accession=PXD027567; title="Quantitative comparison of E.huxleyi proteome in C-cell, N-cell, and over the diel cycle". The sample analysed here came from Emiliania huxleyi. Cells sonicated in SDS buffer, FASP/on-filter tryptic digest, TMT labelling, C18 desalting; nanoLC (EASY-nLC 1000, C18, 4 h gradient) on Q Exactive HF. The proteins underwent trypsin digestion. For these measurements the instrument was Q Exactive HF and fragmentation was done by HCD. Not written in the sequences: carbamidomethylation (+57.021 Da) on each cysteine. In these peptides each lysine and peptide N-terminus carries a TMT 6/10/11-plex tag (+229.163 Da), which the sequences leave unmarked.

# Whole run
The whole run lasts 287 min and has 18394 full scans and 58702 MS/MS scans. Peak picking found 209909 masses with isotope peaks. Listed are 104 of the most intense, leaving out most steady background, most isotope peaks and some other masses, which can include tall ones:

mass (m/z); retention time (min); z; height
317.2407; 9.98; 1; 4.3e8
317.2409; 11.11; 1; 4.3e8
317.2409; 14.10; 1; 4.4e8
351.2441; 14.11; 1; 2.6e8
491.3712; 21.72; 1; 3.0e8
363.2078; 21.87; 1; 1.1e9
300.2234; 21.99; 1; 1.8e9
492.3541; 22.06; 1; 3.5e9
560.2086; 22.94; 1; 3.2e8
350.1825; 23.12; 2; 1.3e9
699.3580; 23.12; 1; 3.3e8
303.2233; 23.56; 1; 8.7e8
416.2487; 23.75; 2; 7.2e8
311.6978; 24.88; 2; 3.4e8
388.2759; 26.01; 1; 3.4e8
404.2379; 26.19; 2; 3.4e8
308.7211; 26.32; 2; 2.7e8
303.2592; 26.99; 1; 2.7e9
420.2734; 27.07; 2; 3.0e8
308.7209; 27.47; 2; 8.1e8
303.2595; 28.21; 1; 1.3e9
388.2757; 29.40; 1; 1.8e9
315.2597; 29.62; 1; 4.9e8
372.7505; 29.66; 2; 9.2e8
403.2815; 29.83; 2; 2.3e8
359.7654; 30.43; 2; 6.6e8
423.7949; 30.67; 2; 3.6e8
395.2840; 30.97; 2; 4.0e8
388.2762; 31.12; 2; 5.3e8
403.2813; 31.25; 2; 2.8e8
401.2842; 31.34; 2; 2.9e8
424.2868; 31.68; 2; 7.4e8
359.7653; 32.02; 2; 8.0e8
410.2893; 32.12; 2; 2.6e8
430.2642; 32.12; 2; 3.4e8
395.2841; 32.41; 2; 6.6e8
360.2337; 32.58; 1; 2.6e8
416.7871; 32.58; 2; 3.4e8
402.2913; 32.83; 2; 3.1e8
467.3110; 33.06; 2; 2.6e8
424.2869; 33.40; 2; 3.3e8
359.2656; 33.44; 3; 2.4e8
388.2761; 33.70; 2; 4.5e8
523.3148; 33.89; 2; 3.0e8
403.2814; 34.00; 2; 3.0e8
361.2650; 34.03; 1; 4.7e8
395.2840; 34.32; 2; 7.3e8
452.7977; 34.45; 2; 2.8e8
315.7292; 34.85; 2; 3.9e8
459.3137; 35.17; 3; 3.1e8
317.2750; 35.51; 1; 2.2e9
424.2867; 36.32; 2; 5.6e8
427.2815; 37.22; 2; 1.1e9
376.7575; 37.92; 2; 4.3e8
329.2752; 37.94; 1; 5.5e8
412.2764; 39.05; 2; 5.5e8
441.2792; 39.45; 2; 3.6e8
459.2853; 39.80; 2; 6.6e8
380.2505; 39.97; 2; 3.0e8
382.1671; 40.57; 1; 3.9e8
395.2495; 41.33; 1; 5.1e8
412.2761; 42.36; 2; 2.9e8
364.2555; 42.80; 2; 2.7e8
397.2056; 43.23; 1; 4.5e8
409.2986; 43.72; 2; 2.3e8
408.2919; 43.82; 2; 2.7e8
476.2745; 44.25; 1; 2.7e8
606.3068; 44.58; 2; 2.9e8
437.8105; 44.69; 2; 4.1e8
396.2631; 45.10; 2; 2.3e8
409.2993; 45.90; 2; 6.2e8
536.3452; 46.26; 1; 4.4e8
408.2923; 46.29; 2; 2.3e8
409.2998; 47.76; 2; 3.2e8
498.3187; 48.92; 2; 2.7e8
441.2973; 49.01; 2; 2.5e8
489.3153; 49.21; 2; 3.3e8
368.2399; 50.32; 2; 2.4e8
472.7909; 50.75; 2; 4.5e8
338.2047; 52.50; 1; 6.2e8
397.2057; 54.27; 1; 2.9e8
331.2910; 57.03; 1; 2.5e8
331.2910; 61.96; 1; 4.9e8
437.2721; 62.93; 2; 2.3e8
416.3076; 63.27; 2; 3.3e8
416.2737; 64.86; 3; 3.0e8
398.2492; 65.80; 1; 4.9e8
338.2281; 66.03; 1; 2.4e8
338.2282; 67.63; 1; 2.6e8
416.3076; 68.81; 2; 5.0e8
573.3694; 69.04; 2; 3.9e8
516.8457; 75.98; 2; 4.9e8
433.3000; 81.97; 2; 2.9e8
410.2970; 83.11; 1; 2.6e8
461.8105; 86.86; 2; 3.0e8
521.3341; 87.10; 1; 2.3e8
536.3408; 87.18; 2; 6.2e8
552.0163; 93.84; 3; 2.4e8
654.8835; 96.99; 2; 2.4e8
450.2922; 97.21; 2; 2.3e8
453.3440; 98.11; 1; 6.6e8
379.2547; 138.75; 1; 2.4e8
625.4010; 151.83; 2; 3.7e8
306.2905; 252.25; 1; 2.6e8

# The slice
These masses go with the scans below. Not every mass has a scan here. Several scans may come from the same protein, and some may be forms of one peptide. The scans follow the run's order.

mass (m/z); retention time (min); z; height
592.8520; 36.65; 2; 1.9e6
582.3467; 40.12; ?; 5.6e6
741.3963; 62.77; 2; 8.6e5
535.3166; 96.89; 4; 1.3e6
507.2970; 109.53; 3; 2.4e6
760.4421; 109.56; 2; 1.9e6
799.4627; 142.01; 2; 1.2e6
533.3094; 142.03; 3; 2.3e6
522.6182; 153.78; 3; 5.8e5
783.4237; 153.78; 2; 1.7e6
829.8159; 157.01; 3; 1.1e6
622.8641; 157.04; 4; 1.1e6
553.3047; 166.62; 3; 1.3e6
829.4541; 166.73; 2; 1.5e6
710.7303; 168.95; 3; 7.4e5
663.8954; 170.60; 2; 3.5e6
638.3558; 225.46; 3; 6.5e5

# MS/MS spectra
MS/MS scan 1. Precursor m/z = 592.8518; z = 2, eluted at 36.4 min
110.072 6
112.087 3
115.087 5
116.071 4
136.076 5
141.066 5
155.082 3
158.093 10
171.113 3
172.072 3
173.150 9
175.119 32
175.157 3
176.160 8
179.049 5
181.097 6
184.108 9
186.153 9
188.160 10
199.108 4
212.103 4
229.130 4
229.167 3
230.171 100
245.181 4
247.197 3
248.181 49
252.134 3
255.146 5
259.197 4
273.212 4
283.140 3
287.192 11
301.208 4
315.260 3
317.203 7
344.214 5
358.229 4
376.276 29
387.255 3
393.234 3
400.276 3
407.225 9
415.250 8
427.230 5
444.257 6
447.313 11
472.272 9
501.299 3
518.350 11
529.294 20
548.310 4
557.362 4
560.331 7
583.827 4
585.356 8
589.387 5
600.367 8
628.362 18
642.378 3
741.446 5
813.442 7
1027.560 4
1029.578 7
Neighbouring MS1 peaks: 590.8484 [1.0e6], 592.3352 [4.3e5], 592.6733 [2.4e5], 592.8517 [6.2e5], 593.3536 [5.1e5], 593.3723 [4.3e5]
Candidates:
* GGGQVIPTAR	very strong, 98%
Assigned peaks: immonium R-NH3 at 112.087; y1-NH3 at 158.093; y1 at 175.119; y2-NH3 at 229.130; intact tag at 230.171; a1 at 259.197; b1 at 287.192; b2 at 344.214; y4-NH3 at 427.230; y4 at 444.257; a4 at 501.299; b4 at 529.294; a5 at 600.367; b5 at 628.362; b6 at 741.446

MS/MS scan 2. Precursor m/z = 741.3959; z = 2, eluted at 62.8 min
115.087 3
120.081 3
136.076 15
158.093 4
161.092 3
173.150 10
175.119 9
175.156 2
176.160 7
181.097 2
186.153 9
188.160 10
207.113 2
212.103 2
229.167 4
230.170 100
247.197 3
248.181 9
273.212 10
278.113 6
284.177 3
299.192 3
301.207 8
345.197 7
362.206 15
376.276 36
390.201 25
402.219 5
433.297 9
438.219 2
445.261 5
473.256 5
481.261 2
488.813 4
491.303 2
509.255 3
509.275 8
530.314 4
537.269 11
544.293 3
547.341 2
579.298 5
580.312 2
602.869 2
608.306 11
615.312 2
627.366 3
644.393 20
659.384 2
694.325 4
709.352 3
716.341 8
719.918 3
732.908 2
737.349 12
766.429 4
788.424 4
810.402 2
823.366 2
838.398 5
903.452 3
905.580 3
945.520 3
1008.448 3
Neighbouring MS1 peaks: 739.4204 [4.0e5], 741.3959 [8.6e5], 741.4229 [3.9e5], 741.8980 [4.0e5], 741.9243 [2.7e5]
Candidates:
* CFAETPNGK	very strong, 99%
Assigned peaks: immonium F at 120.081; intact tag at 230.170; a1 at 362.206; y1 at 376.276; b1 at 390.201; y2 at 433.297; a2 at 509.275; y3-NH3 at 530.314; b2 at 537.269; y3 at 547.341; a3 at 580.312; b3 at 608.306; y4-NH3 at 627.366; y4 at 644.393; a4 at 709.352; b4 at 737.349; a5 at 810.402; b5 at 838.398; y7 at 945.520

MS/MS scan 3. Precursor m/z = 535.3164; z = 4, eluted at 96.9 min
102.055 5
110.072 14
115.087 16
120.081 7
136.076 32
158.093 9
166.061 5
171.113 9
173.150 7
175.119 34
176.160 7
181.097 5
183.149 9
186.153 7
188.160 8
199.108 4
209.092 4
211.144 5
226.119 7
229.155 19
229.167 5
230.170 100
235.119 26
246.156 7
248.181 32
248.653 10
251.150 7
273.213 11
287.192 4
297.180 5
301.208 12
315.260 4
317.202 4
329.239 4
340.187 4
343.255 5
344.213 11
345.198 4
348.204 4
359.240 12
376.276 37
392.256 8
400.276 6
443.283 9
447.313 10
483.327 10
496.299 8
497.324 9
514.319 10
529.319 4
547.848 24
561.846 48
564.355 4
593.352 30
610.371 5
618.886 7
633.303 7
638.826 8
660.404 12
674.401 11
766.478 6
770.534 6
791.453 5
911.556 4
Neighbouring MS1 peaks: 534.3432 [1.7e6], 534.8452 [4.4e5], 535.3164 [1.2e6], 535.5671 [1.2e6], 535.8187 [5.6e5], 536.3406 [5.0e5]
Candidates:
* NVALRPLEPQPTPHLAR	very strong, 99%
Assigned peaks: immonium E at 102.055; immonium H at 110.072; y1-NH3 at 158.093; y1 at 175.119; intact tag at 230.170; y2 at 246.156; y4^2+ at 248.653; y5^2+ at 297.180; internal PLE at 340.187; b1 at 344.213; internal PHL at 348.204; y3 at 359.240; b5^2+ at 392.256; b2 at 443.283; y4 at 496.299; b7^2+ at 497.324; b3 at 514.319; b8^2+ at 561.846; y5 at 593.352; b9^2+ at 610.371; b10^2+ at 674.401; b5-NH3 at 766.478; y7 at 791.453

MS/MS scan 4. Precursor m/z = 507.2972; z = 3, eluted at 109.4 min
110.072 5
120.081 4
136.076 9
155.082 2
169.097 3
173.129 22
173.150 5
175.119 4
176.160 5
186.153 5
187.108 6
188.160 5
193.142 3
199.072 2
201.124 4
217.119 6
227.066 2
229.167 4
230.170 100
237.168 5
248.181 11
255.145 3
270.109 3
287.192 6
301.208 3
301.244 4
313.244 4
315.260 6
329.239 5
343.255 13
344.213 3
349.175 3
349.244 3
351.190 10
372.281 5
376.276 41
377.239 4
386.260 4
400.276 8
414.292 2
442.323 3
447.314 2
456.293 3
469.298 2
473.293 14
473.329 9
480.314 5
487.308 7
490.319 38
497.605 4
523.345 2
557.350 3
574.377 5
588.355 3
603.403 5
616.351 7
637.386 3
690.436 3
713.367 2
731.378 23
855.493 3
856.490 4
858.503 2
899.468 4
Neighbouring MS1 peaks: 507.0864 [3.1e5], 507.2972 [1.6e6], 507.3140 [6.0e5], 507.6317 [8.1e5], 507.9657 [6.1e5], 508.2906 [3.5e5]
Candidates:
* GLSEDVSINK	very strong, 99%
Assigned peaks: intact tag at 230.170; b1 at 287.192; a2 at 372.281; y1 at 376.276; b2 at 400.276; b3-H2O at 469.298; y2-NH3 at 473.293; b3 at 487.308; y2 at 490.319; a4 at 588.355; y3 at 603.403; b4 at 616.351; y4 at 690.436; b5-H2O at 713.367; b5 at 731.378; b7-H2O at 899.468

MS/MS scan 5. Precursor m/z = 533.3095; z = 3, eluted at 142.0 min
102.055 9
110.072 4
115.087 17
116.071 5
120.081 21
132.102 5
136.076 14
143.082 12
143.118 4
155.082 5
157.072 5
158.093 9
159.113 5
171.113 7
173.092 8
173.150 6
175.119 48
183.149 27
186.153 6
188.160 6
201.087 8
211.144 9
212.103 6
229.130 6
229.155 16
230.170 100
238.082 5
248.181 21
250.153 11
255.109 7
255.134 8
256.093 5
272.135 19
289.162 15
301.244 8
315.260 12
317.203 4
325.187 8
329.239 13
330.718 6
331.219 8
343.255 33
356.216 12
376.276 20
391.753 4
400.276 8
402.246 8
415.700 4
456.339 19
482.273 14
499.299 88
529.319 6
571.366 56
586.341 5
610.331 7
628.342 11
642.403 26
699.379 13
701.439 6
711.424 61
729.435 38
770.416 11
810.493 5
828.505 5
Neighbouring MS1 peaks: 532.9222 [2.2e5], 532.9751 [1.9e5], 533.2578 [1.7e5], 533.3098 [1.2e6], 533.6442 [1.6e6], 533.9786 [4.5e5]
Candidates:
* ILDASVAAEPINR	very strong, 99%
Assigned peaks: immonium E at 102.055; internal AA-CO at 115.087; internal AA at 143.082; internal VA-CO at 143.118; y1-NH3 at 158.093; internal VA at 171.113; internal AE-CO at 173.092; y1 at 175.119; internal PI-CO at 183.149; internal AE at 201.087; internal PI at 211.144; intact tag at 230.170; y4^2+ at 250.153; y2-NH3 at 272.135; y2 at 289.162; a1 at 315.260; internal PIN at 325.187; b1 at 343.255; y3 at 402.246; b2 at 456.339; y4-NH3 at 482.273; y4 at 499.299; b3 at 571.366; y5-H2O at 610.331; y5 at 628.342; b4 at 642.403; y6 at 699.379; a5 at 701.439; b5-H2O at 711.424; b5 at 729.435; y7 at 770.416; b6-H2O at 810.493; b6 at 828.505

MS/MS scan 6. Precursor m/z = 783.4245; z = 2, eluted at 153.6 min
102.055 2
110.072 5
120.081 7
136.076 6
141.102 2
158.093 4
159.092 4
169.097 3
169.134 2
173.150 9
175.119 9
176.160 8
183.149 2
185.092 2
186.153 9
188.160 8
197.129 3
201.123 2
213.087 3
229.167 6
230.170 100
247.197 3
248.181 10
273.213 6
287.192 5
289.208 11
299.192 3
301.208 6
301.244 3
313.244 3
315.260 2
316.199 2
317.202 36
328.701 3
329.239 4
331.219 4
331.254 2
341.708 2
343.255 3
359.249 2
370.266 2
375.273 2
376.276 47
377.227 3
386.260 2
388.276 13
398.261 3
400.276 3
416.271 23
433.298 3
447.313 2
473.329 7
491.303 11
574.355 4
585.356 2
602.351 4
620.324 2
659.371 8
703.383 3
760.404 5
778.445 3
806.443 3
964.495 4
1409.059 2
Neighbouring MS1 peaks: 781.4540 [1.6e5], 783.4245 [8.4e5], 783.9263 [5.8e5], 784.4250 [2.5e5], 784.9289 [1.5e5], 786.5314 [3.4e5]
Candidates:
* SVWGFGPDDK	very strong, 99%
Assigned peaks: immonium F at 120.081; immonium W at 159.092; internal PD-CO at 185.092; internal PD at 213.087; intact tag at 230.170; a1 at 289.208; b1 at 317.202; y1-NH3 at 359.249; y1 at 376.276; a2 at 388.276; b2-H2O at 398.261; b2 at 416.271; y2 at 491.303; a3 at 574.355; b3 at 602.351; b4 at 659.371; y4 at 703.383; y5 at 760.404; a5 at 778.445; b5 at 806.443; y7 at 964.495

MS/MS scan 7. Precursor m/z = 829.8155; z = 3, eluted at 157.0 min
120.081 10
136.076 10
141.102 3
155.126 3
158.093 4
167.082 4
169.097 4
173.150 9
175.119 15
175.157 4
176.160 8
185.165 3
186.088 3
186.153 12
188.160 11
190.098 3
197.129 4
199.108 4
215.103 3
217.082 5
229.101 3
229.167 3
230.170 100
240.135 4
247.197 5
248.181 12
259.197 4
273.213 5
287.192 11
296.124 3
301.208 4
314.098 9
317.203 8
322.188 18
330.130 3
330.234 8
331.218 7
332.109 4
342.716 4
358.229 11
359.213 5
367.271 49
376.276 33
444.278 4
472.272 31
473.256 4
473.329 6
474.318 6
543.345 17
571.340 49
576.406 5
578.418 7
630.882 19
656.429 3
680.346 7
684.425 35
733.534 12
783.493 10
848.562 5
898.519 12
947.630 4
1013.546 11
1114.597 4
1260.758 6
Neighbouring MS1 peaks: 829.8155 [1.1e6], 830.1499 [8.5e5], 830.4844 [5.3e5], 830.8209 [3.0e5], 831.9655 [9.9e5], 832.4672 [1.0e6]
Candidates:
* GANVLVDDTLPSEVDKK	very strong, 99%
Assigned peaks: internal AN-CO at 158.093; internal AN at 186.088; internal VD at 215.103; internal DT at 217.082; intact tag at 230.170; a1 at 259.197; b1 at 287.192; internal DDT-H2O at 314.098; internal VDD at 330.130; a2 at 330.234; internal DDT at 332.109; b2 at 358.229; y2^2+ at 367.271; y1 at 376.276; a3 at 444.278; b3 at 472.272; y4^2+ at 474.318; a4 at 543.345; b4 at 571.340; y7^2+ at 630.882; a5 at 656.429; b5 at 684.425; y2 at 733.534; b6 at 783.493; y3 at 848.562; b7 at 898.519; y4 at 947.630; b8 at 1013.546; b9 at 1114.597; y7 at 1260.758

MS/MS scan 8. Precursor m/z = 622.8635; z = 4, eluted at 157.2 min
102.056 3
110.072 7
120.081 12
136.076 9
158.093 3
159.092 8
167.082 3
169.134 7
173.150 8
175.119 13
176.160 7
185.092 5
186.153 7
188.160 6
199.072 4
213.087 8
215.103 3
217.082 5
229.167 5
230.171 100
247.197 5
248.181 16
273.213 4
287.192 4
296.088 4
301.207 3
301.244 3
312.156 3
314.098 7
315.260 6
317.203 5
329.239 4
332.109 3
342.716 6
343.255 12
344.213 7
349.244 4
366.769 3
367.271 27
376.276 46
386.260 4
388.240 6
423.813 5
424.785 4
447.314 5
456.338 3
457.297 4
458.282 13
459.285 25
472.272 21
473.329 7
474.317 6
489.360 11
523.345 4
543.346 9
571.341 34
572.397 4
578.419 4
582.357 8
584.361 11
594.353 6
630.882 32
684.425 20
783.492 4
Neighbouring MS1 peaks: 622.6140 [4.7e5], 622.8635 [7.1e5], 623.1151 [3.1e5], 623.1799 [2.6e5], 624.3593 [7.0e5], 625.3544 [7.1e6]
Candidates:
* GANVLVDDTLPSEVDKK with an M+1 precursor	very strong, 99%
Assigned peaks: immonium E at 102.056; intact tag at 230.171; b1 at 287.192; internal DDT-H2O at 314.098; internal DDT at 332.109; y2^2+ at 367.271; y1 at 376.276; y3^2+ at 424.785; b3 at 472.272; y4^2+ at 474.317; a4 at 543.346; b4 at 571.341; y6^2+ at 582.357; y7^2+ at 630.882; b5 at 684.425; b6 at 783.492

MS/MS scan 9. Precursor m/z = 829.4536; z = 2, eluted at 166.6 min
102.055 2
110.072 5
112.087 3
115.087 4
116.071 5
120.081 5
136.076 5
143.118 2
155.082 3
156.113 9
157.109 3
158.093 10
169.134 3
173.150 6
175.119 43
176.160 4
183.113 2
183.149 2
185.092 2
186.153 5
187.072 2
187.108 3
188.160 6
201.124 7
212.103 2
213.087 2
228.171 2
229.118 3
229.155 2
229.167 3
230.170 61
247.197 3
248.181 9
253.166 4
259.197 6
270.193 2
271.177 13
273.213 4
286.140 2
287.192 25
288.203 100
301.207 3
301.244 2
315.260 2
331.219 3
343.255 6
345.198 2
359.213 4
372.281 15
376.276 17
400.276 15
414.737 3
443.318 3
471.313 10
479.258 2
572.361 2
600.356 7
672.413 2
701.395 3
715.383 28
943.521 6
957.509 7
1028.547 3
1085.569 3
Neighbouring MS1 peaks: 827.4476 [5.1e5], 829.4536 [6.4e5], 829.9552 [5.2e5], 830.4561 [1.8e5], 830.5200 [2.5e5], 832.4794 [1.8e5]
Candidates:
* GIAEDIEAGAVDIR	very strong, 99%
Assigned peaks: immonium E at 102.055; immonium R-NH3 at 112.087; y1-H2O at 157.109; y1-NH3 at 158.093; y1 at 175.119; internal DI-CO at 201.124; internal DI at 229.118; intact tag at 230.170; a1 at 259.197; y2-H2O at 270.193; y2-NH3 at 271.177; internal AVD at 286.140; b1 at 287.192; y2 at 288.203; a2 at 372.281; b2 at 400.276; a3 at 443.318; b3 at 471.313; a4 at 572.361; b4 at 600.356; y7 at 701.395; b5 at 715.383; y9 at 943.521; b7 at 957.509; b8 at 1028.547; b9 at 1085.569

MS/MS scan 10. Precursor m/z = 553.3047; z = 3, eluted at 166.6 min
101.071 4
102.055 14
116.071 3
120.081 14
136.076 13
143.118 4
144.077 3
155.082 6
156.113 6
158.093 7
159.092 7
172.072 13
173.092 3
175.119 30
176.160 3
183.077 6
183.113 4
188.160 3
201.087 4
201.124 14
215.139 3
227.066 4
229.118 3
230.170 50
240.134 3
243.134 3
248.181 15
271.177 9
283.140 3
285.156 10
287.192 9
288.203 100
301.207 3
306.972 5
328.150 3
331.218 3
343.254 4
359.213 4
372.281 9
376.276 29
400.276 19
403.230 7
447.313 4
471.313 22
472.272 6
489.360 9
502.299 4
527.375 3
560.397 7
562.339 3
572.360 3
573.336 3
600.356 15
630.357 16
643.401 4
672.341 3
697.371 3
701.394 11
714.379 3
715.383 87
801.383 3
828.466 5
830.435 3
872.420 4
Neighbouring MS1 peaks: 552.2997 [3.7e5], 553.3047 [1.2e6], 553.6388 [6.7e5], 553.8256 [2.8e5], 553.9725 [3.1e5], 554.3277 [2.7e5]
Same neutral mass as scan 9, in a different charge state and at about the same time. The peaks in common include scan 9's b1, b2, b3, b4, b5, y1, y2 and y7.
Candidates:
* GIAEDIEAGAVDIR	very strong, 99%
Assigned peaks: immonium E at 102.055; y1-NH3 at 158.093; internal AE-CO at 173.092; y1 at 175.119; internal AE-H2O at 183.077; internal AE at 201.087; internal DI-CO at 201.124; internal IE-CO at 215.139; internal DI at 229.118; intact tag at 230.170; internal IE at 243.134; y2-NH3 at 271.177; b1 at 287.192; y2 at 288.203; a2 at 372.281; b2 at 400.276; y3 at 403.230; b3 at 471.313; y4 at 502.299; a4 at 572.360; y5 at 573.336; b4 at 600.356; y6 at 630.357; b5-H2O at 697.371; y7 at 701.394; b5 at 715.383; b6 at 828.466; y8 at 830.435

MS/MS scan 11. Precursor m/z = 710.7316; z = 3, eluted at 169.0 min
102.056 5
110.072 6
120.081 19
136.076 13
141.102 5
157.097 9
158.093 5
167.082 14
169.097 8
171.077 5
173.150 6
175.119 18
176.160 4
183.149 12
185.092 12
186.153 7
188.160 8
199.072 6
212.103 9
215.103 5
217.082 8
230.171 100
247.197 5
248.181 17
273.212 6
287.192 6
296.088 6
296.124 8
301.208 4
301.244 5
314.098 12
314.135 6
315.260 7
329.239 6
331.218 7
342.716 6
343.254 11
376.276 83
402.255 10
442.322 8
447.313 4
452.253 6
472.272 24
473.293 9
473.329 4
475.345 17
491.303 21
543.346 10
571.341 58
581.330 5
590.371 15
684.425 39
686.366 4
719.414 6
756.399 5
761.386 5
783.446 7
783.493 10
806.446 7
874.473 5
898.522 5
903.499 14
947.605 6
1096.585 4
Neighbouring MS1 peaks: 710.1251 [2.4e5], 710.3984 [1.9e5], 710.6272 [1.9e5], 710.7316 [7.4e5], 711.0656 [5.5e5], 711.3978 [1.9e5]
Against scan 7, this peptide measures about 357.25 Da lighter. The peaks in common include that scan's b1, b3, b4, b5, b6, b7 and y1. Shifted by that mass, divided by the ion's charge: scan 7's y3 to 491.303 (y2 here), y4 to 590.371 (y3 here), y7 to 903.499 (y6 here), y7^2+ to 452.253 (y6^2+ here).
Candidates:
* GANVLVDDTLPSEVDK	very strong, 99%
Assigned peaks: immonium E at 102.056; intact tag at 230.171; b1 at 287.192; internal PSE-H2O at 296.124; internal PSE at 314.135; y1 at 376.276; y6^2+ at 452.253; b3 at 472.272; y2-H2O at 473.293; y2 at 491.303; a4 at 543.346; b4 at 571.341; y3 at 590.371; b5 at 684.425; y4 at 719.414; b6 at 783.493; y5 at 806.446; b7 at 898.522; y6 at 903.499; b9-H2O at 1096.585

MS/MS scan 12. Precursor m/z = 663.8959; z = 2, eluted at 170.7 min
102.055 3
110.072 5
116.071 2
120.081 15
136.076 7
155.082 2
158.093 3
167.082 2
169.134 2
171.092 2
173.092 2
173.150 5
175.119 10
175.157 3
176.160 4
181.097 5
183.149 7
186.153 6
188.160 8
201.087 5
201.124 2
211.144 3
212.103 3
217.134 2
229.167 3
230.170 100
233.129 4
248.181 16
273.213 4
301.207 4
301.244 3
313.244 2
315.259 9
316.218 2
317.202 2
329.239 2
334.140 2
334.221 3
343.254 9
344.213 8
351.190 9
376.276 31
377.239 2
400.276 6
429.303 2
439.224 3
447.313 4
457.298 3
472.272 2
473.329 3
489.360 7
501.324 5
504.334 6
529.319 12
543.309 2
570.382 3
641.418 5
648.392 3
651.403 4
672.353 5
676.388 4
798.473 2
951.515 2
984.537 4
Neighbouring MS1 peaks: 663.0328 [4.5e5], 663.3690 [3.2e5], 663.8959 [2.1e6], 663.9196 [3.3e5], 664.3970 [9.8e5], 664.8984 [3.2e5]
Candidates:
* LGEFFQK	very strong, 99%
Assigned peaks: immonium E at 102.055; immonium F at 120.081; intact tag at 230.170; a1 at 315.259; internal GEF at 334.140; b1 at 343.254; y1 at 376.276; b2 at 400.276; a3 at 501.324; y2 at 504.334; b3 at 529.319; a4 at 648.392; y3 at 651.403; b4 at 676.388; y4 at 798.473; b6 at 951.515; y6 at 984.537

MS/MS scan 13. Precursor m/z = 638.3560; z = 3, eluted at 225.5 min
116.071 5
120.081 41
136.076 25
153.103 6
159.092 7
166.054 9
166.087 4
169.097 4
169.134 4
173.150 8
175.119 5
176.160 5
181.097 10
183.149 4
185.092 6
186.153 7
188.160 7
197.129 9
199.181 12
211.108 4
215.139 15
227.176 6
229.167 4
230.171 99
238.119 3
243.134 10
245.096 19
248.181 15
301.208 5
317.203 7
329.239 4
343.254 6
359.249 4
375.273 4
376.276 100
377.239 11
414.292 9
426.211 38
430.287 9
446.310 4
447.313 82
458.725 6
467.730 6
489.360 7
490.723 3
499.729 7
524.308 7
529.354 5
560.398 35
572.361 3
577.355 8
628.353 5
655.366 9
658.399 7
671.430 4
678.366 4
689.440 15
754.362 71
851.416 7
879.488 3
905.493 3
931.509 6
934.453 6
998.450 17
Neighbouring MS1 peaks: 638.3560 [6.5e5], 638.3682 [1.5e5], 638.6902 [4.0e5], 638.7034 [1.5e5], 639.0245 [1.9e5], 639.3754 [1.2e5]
Candidates:
* FFDDPM[Oxidation]LLELAK	very strong, 99%
Assigned peaks: immonium F at 120.081; internal LL-CO at 199.181; internal LE-CO at 215.139; internal LL at 227.176; intact tag at 230.171; internal LE at 243.134; internal PM[Oxidation] at 245.096; y1-NH3 at 359.249; y1 at 376.276; b1 at 377.239; y2-NH3 at 430.287; y2 at 447.313; b2 at 524.308; y3 at 560.398; y4-H2O at 671.430; y4 at 689.440; b4 at 754.362; b5 at 851.416; b6-CH4SO at 934.453; b6 at 998.450

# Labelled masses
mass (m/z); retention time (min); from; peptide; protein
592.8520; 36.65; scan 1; GGGQVIPTAR; Uncharacterized protein (A0A7S3WMI9)
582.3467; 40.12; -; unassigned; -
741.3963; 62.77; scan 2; CFAETPNGK; Uncharacterized protein (A0A7S3WMI9)
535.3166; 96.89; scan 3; NVALRPLEPQPTPHLAR; Uncharacterized protein (A0A7S3WMI9)
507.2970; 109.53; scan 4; GLSEDVSINK; Uncharacterized protein (A0A7S3WMI9)
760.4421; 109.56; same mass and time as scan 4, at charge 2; GLSEDVSINK; Uncharacterized protein (A0A7S3WMI9)
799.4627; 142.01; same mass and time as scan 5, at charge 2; ILDASVAAEPINR; Uncharacterized protein (A0A7S3WMI9)
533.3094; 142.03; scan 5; ILDASVAAEPINR; Uncharacterized protein (A0A7S3WMI9)
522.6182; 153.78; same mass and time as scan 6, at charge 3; SVWGFGPDDK; Uncharacterized protein (A0A7S3WMI9)
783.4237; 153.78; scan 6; SVWGFGPDDK; Uncharacterized protein (A0A7S3WMI9)
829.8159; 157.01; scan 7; GANVLVDDTLPSEVDKK; Uncharacterized protein (A0A7S3WMI9)
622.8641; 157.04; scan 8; GANVLVDDTLPSEVDKK with an M+1 precursor; Uncharacterized protein (A0A7S3WMI9)
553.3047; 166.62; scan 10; GIAEDIEAGAVDIR; Uncharacterized protein (A0A7S3WMI9)
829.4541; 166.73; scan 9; GIAEDIEAGAVDIR; Uncharacterized protein (A0A7S3WMI9)
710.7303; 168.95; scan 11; GANVLVDDTLPSEVDK; Uncharacterized protein (A0A7S3WMI9)
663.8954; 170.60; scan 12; LGEFFQK; Uncharacterized protein (A0A7S3WMI9)
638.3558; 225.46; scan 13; FFDDPM[Oxidation]LLELAK; Uncharacterized protein (A0A7S3WMI9)

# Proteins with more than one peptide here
- Scans 1, 2, 3, 4, 5, 6, 7, 8, 9, 10, 11, 12 and 13: 11 peptides of Uncharacterized protein (EHUX00137_LOCUS27535, A0A7S3WMI9). These scans cover residues 977-985, 998-1011, 1017-1023, 1034-1060, 1094-1116, 1218-1234 and 1245-1266 of its 1274 residues.